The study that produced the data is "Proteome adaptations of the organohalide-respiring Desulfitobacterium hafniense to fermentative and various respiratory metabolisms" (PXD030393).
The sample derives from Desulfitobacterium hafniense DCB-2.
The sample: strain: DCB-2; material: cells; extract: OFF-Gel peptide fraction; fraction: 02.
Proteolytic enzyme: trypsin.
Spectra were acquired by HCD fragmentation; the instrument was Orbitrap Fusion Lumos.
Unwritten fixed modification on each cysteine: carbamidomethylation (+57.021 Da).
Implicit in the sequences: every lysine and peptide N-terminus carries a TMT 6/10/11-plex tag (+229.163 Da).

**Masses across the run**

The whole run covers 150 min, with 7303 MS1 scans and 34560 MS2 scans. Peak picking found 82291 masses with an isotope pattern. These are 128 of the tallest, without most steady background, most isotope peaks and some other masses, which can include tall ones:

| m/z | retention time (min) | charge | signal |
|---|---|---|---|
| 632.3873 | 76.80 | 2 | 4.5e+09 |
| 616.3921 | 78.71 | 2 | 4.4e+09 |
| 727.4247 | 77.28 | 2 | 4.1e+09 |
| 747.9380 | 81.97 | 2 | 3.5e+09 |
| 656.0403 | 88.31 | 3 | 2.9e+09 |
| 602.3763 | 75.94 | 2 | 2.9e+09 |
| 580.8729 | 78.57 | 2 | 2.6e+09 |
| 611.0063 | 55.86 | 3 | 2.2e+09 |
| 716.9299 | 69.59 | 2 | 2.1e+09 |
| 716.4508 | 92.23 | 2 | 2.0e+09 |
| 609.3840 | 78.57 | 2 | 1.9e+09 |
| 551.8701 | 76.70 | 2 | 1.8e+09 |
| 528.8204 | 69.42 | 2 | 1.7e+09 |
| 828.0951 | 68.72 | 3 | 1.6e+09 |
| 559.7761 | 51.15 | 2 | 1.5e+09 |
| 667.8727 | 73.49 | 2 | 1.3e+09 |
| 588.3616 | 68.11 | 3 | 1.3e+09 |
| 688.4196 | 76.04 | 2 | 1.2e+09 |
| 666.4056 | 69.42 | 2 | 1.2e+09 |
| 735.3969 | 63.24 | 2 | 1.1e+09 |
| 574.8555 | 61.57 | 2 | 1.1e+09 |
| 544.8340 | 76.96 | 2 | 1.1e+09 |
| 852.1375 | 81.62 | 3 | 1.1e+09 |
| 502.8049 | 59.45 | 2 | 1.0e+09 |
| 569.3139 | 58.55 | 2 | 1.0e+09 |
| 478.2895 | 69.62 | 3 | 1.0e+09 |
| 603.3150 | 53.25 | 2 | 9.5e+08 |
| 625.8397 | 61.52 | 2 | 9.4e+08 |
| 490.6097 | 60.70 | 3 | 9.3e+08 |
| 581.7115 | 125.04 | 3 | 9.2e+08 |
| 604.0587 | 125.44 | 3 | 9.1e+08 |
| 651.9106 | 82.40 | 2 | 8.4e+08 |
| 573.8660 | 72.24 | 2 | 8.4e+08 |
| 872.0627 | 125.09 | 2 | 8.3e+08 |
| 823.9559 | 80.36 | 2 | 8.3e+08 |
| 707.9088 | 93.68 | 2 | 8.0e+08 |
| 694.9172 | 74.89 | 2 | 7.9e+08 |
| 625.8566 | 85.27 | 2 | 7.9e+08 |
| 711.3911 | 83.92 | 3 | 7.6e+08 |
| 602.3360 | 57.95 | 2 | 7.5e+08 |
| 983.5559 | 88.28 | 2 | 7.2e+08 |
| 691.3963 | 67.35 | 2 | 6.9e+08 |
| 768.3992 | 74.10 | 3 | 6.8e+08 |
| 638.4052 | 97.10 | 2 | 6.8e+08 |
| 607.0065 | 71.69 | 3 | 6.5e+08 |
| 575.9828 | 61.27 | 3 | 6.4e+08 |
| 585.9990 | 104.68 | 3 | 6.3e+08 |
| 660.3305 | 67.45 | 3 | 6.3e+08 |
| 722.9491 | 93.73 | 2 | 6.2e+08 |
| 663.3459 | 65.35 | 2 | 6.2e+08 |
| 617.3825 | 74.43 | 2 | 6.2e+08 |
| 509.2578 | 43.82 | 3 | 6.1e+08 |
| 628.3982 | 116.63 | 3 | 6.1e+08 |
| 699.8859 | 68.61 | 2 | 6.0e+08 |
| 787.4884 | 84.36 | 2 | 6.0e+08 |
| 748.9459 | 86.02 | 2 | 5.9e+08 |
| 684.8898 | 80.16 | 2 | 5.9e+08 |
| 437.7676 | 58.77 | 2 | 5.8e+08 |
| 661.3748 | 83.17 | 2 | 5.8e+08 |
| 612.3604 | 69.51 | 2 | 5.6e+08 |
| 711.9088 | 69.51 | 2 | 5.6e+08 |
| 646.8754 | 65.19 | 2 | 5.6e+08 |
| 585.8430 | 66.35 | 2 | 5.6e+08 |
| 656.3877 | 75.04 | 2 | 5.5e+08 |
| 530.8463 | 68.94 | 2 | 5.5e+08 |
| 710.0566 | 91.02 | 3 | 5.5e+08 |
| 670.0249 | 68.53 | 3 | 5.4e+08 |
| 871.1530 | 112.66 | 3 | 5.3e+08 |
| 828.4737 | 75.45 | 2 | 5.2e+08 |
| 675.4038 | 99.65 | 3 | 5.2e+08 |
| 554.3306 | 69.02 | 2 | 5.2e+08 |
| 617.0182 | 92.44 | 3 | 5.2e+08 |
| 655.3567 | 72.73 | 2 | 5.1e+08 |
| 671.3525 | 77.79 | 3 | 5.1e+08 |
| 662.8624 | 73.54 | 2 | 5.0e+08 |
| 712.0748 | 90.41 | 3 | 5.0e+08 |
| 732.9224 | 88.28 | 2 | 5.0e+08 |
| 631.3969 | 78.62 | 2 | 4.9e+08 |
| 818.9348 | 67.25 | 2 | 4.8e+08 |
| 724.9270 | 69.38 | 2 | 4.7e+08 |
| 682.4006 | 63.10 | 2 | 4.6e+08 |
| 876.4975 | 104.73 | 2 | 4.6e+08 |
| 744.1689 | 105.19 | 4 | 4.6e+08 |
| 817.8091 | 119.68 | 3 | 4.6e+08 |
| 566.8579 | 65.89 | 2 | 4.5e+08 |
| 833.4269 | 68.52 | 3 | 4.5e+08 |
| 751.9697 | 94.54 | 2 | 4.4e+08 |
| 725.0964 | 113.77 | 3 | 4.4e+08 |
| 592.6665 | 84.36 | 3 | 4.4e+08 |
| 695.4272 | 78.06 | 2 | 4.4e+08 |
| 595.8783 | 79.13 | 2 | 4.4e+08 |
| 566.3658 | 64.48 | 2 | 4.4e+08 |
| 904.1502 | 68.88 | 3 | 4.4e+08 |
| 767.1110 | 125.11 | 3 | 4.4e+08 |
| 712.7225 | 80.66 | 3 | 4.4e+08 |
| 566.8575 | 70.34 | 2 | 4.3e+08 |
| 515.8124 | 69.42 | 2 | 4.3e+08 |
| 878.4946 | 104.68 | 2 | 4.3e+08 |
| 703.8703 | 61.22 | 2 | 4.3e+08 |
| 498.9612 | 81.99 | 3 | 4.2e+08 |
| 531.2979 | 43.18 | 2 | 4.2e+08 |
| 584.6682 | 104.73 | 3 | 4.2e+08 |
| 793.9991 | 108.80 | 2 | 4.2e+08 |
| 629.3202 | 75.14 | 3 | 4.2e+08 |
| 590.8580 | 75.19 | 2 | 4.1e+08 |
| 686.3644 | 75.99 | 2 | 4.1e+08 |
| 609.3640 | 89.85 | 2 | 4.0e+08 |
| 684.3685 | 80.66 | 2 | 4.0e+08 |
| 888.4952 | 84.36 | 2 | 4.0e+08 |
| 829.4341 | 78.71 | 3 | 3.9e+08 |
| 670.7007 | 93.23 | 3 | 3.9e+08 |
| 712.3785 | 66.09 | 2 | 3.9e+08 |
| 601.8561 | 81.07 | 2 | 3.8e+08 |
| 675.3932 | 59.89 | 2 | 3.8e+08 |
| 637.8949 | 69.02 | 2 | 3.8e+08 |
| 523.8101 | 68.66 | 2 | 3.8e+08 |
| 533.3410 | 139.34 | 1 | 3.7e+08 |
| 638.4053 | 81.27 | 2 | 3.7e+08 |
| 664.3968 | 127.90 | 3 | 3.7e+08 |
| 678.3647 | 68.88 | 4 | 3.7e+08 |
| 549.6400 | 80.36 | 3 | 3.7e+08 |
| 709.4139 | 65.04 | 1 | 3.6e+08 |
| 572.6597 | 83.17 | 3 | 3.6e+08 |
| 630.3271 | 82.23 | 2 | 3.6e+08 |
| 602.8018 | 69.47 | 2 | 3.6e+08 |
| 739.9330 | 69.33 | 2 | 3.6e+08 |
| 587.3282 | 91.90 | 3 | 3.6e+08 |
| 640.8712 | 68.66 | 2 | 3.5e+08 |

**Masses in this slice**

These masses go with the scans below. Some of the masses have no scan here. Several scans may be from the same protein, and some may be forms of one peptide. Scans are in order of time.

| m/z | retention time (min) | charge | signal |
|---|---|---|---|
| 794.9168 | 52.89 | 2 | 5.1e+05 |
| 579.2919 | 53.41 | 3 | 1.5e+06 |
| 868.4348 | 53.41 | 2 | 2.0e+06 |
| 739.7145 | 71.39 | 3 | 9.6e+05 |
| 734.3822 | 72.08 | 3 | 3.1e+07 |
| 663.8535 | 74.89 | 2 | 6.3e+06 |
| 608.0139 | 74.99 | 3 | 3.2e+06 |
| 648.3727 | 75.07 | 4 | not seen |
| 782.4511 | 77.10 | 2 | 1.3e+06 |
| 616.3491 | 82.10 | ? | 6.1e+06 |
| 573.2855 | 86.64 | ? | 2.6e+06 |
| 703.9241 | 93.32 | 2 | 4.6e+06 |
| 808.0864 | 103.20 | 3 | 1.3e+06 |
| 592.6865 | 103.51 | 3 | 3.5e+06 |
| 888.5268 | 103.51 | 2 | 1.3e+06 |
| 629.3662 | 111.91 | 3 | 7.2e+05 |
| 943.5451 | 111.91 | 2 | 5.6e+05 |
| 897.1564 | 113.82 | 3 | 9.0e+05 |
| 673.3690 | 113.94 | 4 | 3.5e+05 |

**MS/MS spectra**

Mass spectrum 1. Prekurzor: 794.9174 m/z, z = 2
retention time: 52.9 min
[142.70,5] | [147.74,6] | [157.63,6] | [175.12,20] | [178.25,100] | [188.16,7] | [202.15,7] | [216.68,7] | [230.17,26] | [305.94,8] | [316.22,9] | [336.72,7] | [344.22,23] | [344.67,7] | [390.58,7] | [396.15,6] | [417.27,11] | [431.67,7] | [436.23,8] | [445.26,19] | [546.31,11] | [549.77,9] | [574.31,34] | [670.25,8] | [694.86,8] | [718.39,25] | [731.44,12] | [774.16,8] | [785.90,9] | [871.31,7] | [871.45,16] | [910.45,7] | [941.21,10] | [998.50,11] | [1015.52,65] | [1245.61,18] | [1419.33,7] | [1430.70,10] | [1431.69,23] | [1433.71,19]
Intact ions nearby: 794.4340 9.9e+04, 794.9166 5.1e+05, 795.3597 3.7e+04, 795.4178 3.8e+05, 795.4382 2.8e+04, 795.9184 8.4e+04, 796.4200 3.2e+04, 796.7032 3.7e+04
Fragment assignments: 175.12 is y1 +R, 718.39 is y7, 1015.52 is y10 +PAE, 1245.61 is y12 +TE, 344.22 is b1 +N, 445.26 is b2 +T, 574.31 is b3 +E, 871.45 is b6 +PAE, 998.50 is y10-NH3, 910.45 is b7-H2O, 316.22 is a1, 417.27 is a2, 546.31 is a3, 785.90 is precursor-H2O^2, 230.17 is whole tag
Peptide: NTEPAEGTSANIR
Estimated confidence: medium, 80%
Protein: Prokaryotic membrane lipoprotein lipid attachment site profile (Dhaf_1643, B8FPG4), if the peptide is right

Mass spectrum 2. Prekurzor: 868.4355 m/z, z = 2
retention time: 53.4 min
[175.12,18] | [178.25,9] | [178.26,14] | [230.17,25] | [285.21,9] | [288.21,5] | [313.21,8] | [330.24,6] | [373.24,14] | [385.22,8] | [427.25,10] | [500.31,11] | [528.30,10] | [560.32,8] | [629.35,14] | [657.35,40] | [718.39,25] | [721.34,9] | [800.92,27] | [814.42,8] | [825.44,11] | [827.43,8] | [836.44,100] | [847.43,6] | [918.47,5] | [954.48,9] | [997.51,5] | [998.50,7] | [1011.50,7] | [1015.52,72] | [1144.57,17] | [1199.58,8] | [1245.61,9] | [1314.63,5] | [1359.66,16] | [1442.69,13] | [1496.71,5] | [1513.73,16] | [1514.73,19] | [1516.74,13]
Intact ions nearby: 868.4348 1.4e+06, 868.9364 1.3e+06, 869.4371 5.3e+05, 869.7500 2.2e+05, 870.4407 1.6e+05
Fragment assignments: 175.12 is y1 +R, 288.21 is y2 +I, 560.32 is y5 +SAN, 718.39 is y7 +GT, 847.43 is y8 +E, 918.47 is y9 +A, 1015.52 is y10 +P, 1144.57 is y11 +E, 1245.61 is y12 +T, 1359.66 is y13 +N, 721.34 is b4, 385.22 is y3-NH3, 997.51 is y10-H2O, 998.50 is y10-NH3, 427.25 is b2-CH4SO, 528.30 is b3-CH4SO, 657.35 is b4-CH4SO, 825.44 is b6-CH4SO, 954.48 is b7-CH4SO, 1011.50 is b8-CH4SO, 1199.58 is b10-CH4SO, 836.44 is precursor-CH4SO^2, 230.17 is whole tag
Peptide: M(ox)NTEPAEGTSANIR
Estimated confidence: high, 99%
Protein: Prokaryotic membrane lipoprotein lipid attachment site profile (Dhaf_1643, B8FPG4)

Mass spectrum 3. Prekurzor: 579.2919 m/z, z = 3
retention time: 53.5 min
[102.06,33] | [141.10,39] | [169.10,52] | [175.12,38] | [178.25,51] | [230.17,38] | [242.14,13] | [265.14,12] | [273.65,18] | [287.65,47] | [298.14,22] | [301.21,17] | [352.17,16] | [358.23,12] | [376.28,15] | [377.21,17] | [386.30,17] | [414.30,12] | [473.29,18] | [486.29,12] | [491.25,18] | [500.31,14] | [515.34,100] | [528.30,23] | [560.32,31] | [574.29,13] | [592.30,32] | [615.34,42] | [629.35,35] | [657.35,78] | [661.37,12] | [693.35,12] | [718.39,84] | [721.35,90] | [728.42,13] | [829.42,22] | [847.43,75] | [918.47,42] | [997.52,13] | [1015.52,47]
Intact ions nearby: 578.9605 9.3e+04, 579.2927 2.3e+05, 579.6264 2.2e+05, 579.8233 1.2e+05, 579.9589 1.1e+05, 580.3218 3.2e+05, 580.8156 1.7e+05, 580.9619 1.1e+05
The same neutral mass as scan 2, in a different charge state and at about the same time. Shared peaks include scan 2's b4, y1, y5, y7, y8, y9 and y10.
Fragment assignments: 175.12 is y1 +R, 473.29 is y4 +ANI, 560.32 is y5 +S, 661.37 is y6 +T, 718.39 is y7 +G, 847.43 is y8 +E, 918.47 is y9 +A, 1015.52 is y10 +P, 377.21 is b1 +M(ox), 491.25 is b2 +N, 592.30 is b3 +T, 721.35 is b4 +E, 829.42 is y8-H2O, 997.52 is y10-H2O, 528.30 is b3-CH4SO, 574.29 is b3-H2O, 657.35 is b4-CH4SO, 693.35 is a4, 141.10 is internal PA-CO, 169.10 is internal PA, 298.14 is internal EPA, 102.06 is imm. E, 230.17 is whole tag
Peptide: M(ox)NTEPAEGTSANIR
Estimated confidence: high, 99%
Protein: Prokaryotic membrane lipoprotein lipid attachment site profile (Dhaf_1643, B8FPG4)

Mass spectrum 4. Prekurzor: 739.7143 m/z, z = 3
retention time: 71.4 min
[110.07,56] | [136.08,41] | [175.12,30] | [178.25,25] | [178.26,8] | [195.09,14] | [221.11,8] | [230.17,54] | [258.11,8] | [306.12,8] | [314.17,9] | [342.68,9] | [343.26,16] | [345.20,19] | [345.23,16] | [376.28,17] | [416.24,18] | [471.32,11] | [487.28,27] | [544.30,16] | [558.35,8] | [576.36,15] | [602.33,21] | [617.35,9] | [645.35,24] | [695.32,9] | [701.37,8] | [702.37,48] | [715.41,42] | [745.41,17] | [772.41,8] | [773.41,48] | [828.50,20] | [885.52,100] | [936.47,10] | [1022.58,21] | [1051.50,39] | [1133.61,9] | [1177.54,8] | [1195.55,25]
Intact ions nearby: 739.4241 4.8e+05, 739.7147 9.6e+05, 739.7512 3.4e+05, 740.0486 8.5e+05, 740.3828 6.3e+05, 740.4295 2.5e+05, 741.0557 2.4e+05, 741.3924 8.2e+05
Fragment assignments: -
Peptide: unassigned

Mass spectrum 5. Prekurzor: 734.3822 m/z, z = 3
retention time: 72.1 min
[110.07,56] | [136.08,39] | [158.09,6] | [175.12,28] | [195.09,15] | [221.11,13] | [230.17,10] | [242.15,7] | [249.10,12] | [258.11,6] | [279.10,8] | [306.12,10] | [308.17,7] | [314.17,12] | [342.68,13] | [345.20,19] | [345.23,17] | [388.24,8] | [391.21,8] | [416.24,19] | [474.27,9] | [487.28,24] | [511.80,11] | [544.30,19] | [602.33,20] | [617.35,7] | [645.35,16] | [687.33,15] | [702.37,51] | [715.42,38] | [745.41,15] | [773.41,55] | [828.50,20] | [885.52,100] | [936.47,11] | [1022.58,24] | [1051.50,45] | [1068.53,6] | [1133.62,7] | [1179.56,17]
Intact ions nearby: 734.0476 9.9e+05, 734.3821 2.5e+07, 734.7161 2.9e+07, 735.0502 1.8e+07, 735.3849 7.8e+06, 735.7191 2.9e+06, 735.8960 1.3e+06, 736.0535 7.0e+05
Fragment assignments: 175.12 is y1 +R, 345.23 is y3 +AV, 474.27 is y4 +E, 602.33 is y5 +Q, 715.42 is y6 +I, 828.50 is y7 +I, 885.52 is y8 +G, 1022.58 is y9 +H, 511.80 is y9^2, 345.20 is b1 +D, 416.24 is b2 +A, 487.28 is b3 +A, 544.30 is b4 +G, 645.35 is b5 +T, 702.37 is b6 +G, 773.41 is b7 +A, 936.47 is b8 +Y, 1051.50 is b9 +D, 1179.56 is b10 +Q, 687.33 is b12^2 +HG, 158.09 is y1-NH3, 1133.62 is y10-NH3, 388.24 is a2, 617.35 is a5, 745.41 is a7, 195.09 is internal HG, 242.15 is internal IQ, 258.11 is internal QE, 279.10 is internal YD, 308.17 is internal HGI, 110.07 is imm. H, 136.08 is imm. Y, 230.17 is whole tag
Peptide: DAAGTGAYDQHGIIQEAVR
Estimated confidence: high, 99%
Protein: Delta-aminolevulinic acid dehydratase (Dhaf_3351, B8G2L9)

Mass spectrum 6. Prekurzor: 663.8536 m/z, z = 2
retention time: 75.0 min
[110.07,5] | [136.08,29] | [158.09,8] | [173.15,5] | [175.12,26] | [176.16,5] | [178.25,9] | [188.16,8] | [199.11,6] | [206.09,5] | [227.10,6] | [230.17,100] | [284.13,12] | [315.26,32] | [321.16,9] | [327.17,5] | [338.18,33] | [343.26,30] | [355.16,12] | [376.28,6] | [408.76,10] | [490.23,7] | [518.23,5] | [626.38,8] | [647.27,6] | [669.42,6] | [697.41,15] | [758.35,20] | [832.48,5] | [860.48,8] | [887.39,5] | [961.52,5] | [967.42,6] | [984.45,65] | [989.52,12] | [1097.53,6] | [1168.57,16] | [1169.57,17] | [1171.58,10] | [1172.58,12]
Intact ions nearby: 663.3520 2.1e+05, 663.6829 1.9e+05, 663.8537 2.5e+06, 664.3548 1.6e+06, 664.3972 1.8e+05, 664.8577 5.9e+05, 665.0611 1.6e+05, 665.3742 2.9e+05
Fragment assignments: 175.12 is y1 +R, 338.18 is y2 +Y, 758.35 is y6, 887.39 is y7 +E, 984.45 is y8 +P, 343.26 is b1 +L, 626.38 is b4 +PEG, 697.41 is b5 +A, 860.48 is b6 +Y, 989.52 is b7 +E, 158.09 is y1-NH3, 321.16 is y2-NH3, 967.42 is y8-NH3, 315.26 is a1, 669.42 is a5, 832.48 is a6, 961.52 is a7, 199.11 is internal PE-CO, 227.10 is internal PE, 284.13 is internal PEG, 355.16 is internal PEGA, 518.23 is internal PEGAY, 647.27 is internal PEGAYE, 136.08 is imm. Y, 230.17 is whole tag
Peptide: LPEGAYEYR
Estimated confidence: high, 99%
Protein: Prokaryotic membrane lipoprotein lipid attachment site profile (Dhaf_1643, B8FPG4)

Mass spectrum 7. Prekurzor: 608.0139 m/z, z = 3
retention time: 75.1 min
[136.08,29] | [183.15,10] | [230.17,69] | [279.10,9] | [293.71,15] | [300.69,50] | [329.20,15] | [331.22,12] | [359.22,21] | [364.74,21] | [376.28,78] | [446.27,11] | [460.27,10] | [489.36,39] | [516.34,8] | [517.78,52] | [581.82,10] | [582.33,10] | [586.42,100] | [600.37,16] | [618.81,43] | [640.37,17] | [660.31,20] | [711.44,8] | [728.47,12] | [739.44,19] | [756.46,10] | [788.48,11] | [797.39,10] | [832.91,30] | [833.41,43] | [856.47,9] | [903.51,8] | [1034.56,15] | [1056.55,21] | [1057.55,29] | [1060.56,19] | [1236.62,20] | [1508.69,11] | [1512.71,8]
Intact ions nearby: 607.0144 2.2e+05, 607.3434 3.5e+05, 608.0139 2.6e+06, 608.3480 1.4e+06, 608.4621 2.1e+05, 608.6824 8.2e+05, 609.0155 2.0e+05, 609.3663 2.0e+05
Fragment assignments: 376.28 is y1 +K, 489.36 is y2 +L, 586.42 is y3 +P, 293.71 is y3^2, 788.48 is y5 +SD, 903.51 is y6 +D, 600.37 is b3 +RVD, 300.69 is b3^2, 329.20 is b4^2 +G, 756.46 is b5 +V, 460.27 is b6^2 +Y, 1034.56 is b7 +D, 517.78 is b7^2, 1236.62 is b9 +SD, 618.81 is b9^2, 640.37 is b4-NH3, 739.44 is b5-NH3, 728.47 is a5, 279.10 is internal YD, 136.08 is imm. Y, 230.17 is whole tag
Peptide: RVDGVYDSDPLK
Estimated confidence: high, 99%
Protein: Uridylate kinase (pyrH, Q24UF9)

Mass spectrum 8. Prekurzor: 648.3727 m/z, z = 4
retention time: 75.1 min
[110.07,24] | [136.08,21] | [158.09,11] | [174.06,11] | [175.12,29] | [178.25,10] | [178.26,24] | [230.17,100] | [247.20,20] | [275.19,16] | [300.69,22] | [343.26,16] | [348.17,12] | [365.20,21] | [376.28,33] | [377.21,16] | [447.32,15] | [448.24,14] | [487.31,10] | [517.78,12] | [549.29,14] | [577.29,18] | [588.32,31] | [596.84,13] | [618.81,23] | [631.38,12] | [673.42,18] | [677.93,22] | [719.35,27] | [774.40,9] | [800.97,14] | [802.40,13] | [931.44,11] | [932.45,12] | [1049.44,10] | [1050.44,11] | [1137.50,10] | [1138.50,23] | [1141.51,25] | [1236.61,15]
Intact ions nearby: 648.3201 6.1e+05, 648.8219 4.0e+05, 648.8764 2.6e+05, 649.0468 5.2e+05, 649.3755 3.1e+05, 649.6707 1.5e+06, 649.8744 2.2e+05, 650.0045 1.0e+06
Against scan 7, the neutral mass is about 768.44 Da heavier. Shared peaks include that scan's b3^2, b7^2, b9, b9^2 and y1. Shifted by that mass, divided by the ion's charge: scan 7's y3^2 to 677.93 (y8^2 here).
Fragment assignments: 376.28 is y1 +K, 447.32 is y2 +A, 673.42 is y4 +PE, 677.93 is y8^2, 300.69 is b3^2 +RVD, 517.78 is b7^2, 1236.61 is b9 +SD, 618.81 is b9^2, 136.08 is imm. Y, 230.17 is whole tag
Peptide: RVDGVYDSDPLKNPEAK
Estimated confidence: fairly high, 90%
Protein: Uridylate kinase (pyrH, Q24UF9)

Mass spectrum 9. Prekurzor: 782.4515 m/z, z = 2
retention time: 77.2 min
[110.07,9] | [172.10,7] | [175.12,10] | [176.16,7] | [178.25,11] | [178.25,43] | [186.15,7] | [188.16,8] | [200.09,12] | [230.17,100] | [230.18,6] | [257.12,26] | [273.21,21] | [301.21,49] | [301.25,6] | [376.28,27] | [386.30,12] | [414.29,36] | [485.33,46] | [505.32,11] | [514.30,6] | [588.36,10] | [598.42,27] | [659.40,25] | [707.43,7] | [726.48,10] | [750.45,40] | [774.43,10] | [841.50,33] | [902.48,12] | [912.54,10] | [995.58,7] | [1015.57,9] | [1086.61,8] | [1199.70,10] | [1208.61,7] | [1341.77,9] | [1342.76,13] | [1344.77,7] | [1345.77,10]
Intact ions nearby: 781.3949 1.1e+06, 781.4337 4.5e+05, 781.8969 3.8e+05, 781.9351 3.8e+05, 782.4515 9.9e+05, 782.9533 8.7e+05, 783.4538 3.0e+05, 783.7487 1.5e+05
Fragment assignments: 376.28 is y1 +K, 505.32 is y2 +E, 301.21 is b1 +A, 414.29 is b2 +L, 485.33 is b3 +A, 598.42 is b4 +L, 726.48 is b5 +Q, 841.50 is b6 +D, 912.54 is b7 +A, 588.36 is y3-CH4SO, 659.40 is y4-CH4SO, 774.43 is y5-CH4SO, 902.48 is y6-CH4SO, 1015.57 is y7-CH4SO, 1086.61 is y8-CH4SO, 1199.70 is y9-CH4SO, 995.58 is b8-CH4SO, 273.21 is a1, 386.30 is a2, 750.45 is precursor-CH4SO^2, 230.17 is whole tag
Peptide: ALALQDAM(ox)EK
Estimated confidence: high, 99%
Protein: Uridylate kinase (pyrH, Q24UF9)

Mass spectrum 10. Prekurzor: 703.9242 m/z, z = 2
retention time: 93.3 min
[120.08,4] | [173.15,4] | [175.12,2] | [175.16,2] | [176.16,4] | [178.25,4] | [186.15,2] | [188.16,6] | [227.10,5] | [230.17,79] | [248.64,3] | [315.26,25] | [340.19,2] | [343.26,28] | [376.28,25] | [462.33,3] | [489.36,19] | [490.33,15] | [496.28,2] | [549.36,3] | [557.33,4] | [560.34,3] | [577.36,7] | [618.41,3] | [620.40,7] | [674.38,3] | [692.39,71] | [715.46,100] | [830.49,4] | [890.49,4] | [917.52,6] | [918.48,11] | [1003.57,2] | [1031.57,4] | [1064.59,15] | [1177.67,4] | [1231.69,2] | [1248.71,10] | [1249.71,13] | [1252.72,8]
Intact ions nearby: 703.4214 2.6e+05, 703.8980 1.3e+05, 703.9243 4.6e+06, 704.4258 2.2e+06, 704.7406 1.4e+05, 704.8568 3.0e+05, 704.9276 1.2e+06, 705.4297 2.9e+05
Fragment assignments: 376.28 is y1 +K, 489.36 is y2 +L, 618.41 is y3 +E, 715.46 is y4 +P, 830.49 is y5 +D, 917.52 is y6 +S, 1064.59 is y7 +F, 343.26 is b1 +I, 490.33 is b2 +F, 577.36 is b3 +S, 692.39 is b4 +D, 918.48 is b6 +PE, 1031.57 is b7 +L, 674.38 is b4-H2O, 315.26 is a1, 462.33 is a2, 549.36 is a3, 890.49 is a6, 1003.57 is a7, 227.10 is internal PE, 340.19 is internal PEL, 120.08 is imm. F, 230.17 is whole tag
Peptide: IFSDPELK
Estimated confidence: high, 99%
Protein: phospholipase D (Dhaf_2987, B8FYT7)

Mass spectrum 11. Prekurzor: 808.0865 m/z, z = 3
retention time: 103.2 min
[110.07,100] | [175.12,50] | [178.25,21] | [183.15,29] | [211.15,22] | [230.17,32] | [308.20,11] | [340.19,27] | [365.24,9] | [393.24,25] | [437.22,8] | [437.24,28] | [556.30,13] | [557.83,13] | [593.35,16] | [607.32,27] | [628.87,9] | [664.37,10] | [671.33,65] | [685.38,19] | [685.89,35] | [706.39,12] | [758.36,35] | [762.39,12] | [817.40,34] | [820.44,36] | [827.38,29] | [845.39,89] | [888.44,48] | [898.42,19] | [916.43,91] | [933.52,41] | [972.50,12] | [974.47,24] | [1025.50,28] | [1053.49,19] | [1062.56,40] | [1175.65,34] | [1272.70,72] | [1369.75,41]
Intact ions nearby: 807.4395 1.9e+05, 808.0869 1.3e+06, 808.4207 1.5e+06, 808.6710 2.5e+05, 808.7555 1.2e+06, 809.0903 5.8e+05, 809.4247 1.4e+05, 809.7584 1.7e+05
Fragment assignments: 175.12 is y1 +R, 437.22 is y3 +FD, 607.32 is y5 +GI, 706.39 is y6 +V, 820.44 is y7 +N, 933.52 is y8 +I, 1062.56 is y9 +E, 1175.65 is y10 +L, 1272.70 is y11 +P, 1369.75 is y12 +P, 685.38 is y12^2, 393.24 is b1 +Y, 556.30 is b2 +Y, 671.33 is b3 +D, 758.36 is b4 +S, 845.39 is b5 +S, 916.43 is b6 +A, 1053.49 is b7 +H, 827.38 is b5-H2O, 898.42 is b6-H2O, 365.24 is a1, 817.40 is a5, 888.44 is a6, 1025.50 is a7, 183.15 is internal PL-CO, 211.15 is internal PL, 308.20 is internal PPL, 340.19 is internal PLE, 437.24 is internal PPLE, 664.37 is internal PPLEIN, 110.07 is imm. H, 230.17 is whole tag
Peptide: YYDSSAHPPLEINVGIFDR
Estimated confidence: high, 99%
Protein: phospholipase D (Dhaf_2987, B8FYT7)

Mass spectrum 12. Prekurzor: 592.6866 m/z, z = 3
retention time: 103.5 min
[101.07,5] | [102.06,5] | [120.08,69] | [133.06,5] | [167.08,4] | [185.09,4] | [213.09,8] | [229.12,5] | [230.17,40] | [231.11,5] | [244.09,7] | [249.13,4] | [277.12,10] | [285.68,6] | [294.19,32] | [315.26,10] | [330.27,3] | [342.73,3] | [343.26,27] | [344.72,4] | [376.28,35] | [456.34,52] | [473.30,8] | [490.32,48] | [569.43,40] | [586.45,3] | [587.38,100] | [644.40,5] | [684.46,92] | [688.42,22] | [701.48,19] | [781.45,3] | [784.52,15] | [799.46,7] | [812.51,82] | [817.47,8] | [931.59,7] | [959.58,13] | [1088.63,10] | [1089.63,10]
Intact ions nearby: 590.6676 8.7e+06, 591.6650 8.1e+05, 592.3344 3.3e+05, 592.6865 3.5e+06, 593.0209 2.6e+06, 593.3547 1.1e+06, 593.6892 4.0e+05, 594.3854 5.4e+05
Fragment assignments: 376.28 is y1 +K, 490.32 is y2 +N, 587.38 is y3 +P, 294.19 is y3^2, 688.42 is y4 +T, 344.72 is y4^2, 817.47 is y5 +E, 343.26 is b1 +I, 456.34 is b2 +L, 569.43 is b3 +L, 684.46 is b4 +D, 812.51 is b5 +Q, 959.58 is b6 +F, 1088.63 is b7 +E, 473.30 is y2-NH3, 285.68 is y3-NH3^2, 799.46 is y5-H2O, 315.26 is a1, 784.52 is a5, 931.59 is a6, 229.12 is internal LD, 244.09 is internal DQ, 249.13 is internal FE-CO, 277.12 is internal FE, 101.07 is imm. Q, 102.06 is imm. E, 120.08 is imm. F, 230.17 is whole tag, 1089.63 is b7 iso1
Peptide: ILLDQFETPNK
Estimated confidence: high, 99%
Protein: phospholipase D (Dhaf_2987, B8FYT7)

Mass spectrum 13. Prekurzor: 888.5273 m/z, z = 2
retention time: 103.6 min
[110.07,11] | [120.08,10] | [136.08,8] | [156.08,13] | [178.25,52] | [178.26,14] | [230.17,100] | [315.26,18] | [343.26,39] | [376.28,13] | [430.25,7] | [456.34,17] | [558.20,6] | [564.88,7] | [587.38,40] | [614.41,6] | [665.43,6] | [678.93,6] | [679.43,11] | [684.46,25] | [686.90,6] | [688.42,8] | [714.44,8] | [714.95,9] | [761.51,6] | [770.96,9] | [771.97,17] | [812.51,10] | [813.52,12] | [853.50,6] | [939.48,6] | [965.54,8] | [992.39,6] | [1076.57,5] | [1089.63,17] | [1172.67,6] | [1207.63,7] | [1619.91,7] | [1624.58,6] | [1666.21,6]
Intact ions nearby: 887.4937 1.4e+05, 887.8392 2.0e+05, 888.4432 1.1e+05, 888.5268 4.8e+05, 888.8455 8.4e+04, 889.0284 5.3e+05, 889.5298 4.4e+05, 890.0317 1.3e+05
Same neutral mass as scan 12, in a different charge state and at about the same time. Recurring here: scan 12's b1, b2, b4, b5, y1, y3 and y4.
Fragment assignments: 376.28 is y1 +K, 587.38 is y3 +PN, 688.42 is y4 +T, 1207.63 is y8, 343.26 is b1 +I, 456.34 is b2 +L, 684.46 is b4 +LD, 812.51 is b5 +Q, 315.26 is a1, 120.08 is imm. F, 230.17 is whole tag
Peptide: ILLDQFETPNK
Estimated confidence: high, 99%
Protein: phospholipase D (Dhaf_2987, B8FYT7)

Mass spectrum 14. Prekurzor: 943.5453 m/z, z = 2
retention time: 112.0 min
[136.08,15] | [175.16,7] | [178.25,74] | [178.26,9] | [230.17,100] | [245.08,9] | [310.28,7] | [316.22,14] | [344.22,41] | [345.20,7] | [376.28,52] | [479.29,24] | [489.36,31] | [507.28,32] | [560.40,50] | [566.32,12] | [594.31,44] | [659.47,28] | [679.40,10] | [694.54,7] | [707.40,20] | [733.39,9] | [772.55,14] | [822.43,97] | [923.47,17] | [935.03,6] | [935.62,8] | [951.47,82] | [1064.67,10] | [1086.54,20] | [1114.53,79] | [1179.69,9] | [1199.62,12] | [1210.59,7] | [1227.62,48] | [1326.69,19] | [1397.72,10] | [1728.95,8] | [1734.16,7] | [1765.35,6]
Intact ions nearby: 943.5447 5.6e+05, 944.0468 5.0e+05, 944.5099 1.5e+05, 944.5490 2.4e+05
Fragment assignments: 376.28 is y1 +K, 489.36 is y2 +L, 560.40 is y3 +A, 659.47 is y4 +V, 772.55 is y5 +I, 935.62 is y6 +Y, 1064.67 is y7 +E, 1179.69 is y8 +D, 344.22 is b1 +N, 507.28 is b2 +Y, 594.31 is b3 +S, 707.40 is b4 +L, 822.43 is b5 +D, 951.47 is b6 +E, 1114.53 is b7 +Y, 1227.62 is b8 +I, 1326.69 is b9 +V, 1397.72 is b10 +A, 1210.59 is b8-NH3, 316.22 is a1, 479.29 is a2, 566.32 is a3, 679.40 is a4, 923.47 is a6, 1086.54 is a7, 1199.62 is a8, 935.03 is precursor-NH3^2, 245.08 is internal DE, 136.08 is imm. Y, 230.17 is whole tag
Peptide: NYSLDEYIVALK
Estimated confidence: high, 99%
Protein: Delta-aminolevulinic acid dehydratase (Dhaf_3351, B8G2L9)

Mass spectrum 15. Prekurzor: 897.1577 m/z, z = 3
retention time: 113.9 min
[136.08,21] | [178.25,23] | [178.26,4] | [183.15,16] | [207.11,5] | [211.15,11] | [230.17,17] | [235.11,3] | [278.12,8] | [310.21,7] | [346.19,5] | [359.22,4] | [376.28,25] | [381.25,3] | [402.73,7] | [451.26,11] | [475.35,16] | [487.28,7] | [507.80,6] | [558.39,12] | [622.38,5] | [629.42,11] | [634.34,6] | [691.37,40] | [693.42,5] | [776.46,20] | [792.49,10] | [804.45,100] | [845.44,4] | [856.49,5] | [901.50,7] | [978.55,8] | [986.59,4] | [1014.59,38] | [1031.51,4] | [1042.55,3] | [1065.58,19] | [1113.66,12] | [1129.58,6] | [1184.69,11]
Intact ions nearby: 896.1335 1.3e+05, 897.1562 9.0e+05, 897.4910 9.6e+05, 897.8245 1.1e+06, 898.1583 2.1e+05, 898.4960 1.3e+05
Fragment assignments: 376.28 is y1 +K, 475.35 is y2 +V, 622.38 is y3 +M(ox), 693.42 is y4 +A, 856.49 is y5 +Y, 1042.55 is y7 +GE, 1129.58 is y8 +S, 359.22 is b1 +E, 487.28 is b2 +Q, 634.34 is b3 +F, 691.37 is b4 +G, 804.45 is b5 +L, 901.50 is b6 +P, 1014.59 is b7 +I, 1113.66 is b8 +V, 1184.69 is b9 +A, 558.39 is y3-CH4SO, 629.42 is y4-CH4SO, 792.49 is y5-CH4SO, 978.55 is y7-CH4SO, 1065.58 is y8-CH4SO, 776.46 is a5, 986.59 is a7, 183.15 is internal LP-CO, 207.11 is internal AY-CO, 211.15 is internal LP, 235.11 is internal AY, 278.12 is internal YN, 310.21 is internal PIV, 381.25 is internal GLPI, 136.08 is imm. Y, 230.17 is whole tag
Peptide: EQFGLPIVAYNVSGEYAM(ox)VK
Estimated confidence: high, 99%
Protein: Delta-aminolevulinic acid dehydratase (Dhaf_3351, B8G2L9)

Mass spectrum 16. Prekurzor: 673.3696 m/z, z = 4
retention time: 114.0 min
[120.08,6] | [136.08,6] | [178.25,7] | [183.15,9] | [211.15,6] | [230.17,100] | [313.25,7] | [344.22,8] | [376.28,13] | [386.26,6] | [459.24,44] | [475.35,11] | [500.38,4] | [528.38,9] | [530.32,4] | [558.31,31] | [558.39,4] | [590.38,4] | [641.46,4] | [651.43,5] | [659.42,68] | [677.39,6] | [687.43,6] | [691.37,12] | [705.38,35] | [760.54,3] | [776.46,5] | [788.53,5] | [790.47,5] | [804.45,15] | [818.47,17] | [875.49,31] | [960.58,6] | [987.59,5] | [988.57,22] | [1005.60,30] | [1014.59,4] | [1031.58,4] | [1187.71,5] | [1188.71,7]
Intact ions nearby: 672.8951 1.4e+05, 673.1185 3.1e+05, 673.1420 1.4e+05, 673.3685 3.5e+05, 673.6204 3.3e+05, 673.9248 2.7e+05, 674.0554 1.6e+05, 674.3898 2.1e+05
Fragment assignments: 376.28 is y1 +K, 475.35 is y2 +V, 691.37 is b4, 804.45 is b5 +L, 1014.59 is b7 +PI, 558.39 is y3-CH4SO, 776.46 is a5, 120.08 is imm. F, 136.08 is imm. Y, 230.17 is whole tag
Peptide: EQFGLPIVAYNVSGEYAM(ox)VK as its M+1 isotope
Estimated confidence: fairly high, 90%
Protein: Delta-aminolevulinic acid dehydratase (Dhaf_3351, B8G2L9)

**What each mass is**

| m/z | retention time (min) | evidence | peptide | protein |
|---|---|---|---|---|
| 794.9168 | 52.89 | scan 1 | NTEPAEGTSANIR (uncertain) | Prokaryotic membrane lipoprotein lipid attachment site profile (B8FPG4), if the peptide is right |
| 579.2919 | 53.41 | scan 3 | M(ox)NTEPAEGTSANIR | Prokaryotic membrane lipoprotein lipid attachment site profile (B8FPG4) |
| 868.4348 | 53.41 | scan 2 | M(ox)NTEPAEGTSANIR | Prokaryotic membrane lipoprotein lipid attachment site profile (B8FPG4) |
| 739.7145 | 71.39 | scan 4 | unknown | - |
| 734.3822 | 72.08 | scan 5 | DAAGTGAYDQHGIIQEAVR | Delta-aminolevulinic acid dehydratase (B8G2L9) |
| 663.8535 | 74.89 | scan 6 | LPEGAYEYR | Prokaryotic membrane lipoprotein lipid attachment site profile (B8FPG4) |
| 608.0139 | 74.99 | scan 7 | RVDGVYDSDPLK | pyrH |
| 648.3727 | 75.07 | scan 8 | RVDGVYDSDPLKNPEAK | pyrH |
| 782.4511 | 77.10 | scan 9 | ALALQDAM(ox)EK | pyrH |
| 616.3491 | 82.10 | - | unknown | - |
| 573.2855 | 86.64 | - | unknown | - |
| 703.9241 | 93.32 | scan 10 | IFSDPELK | phospholipase D (B8FYT7) |
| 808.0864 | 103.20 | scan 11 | YYDSSAHPPLEINVGIFDR | phospholipase D (B8FYT7) |
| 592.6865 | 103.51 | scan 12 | ILLDQFETPNK | phospholipase D (B8FYT7) |
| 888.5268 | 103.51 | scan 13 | ILLDQFETPNK | phospholipase D (B8FYT7) |
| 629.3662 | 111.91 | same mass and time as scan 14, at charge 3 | NYSLDEYIVALK | Delta-aminolevulinic acid dehydratase (B8G2L9) |
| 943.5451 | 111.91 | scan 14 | NYSLDEYIVALK | Delta-aminolevulinic acid dehydratase (B8G2L9) |
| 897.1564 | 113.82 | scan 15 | EQFGLPIVAYNVSGEYAM(ox)VK | Delta-aminolevulinic acid dehydratase (B8G2L9) |
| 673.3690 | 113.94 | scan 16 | EQFGLPIVAYNVSGEYAM(ox)VK as its M+1 isotope | Delta-aminolevulinic acid dehydratase (B8G2L9) |

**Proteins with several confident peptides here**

- Scans 2, 3 and 6: 2 peptides of Prokaryotic membrane lipoprotein lipid attachment site profile (Dhaf_1643, B8FPG4). These scans cover residues 118-131 and 297-305 of its 427 residues. Scan 1 may belong here too.
- Scans 5, 14, 15 and 16: 3 peptides of Delta-aminolevulinic acid dehydratase (Dhaf_3351, B8G2L9). These scans cover residues 54-65, 85-103 and 261-280 of its 326 residues.
- Scans 7, 8 and 9: 3 peptides of Uridylate kinase (pyrH, Q24UF9). These scans cover residues 85-94 and 163-179 of its 240 residues.
- Scans 10, 11, 12 and 13: 3 peptides of phospholipase D (Dhaf_2987, B8FYT7). These scans cover residues 71-78, 93-103 and 276-294 of its 349 residues.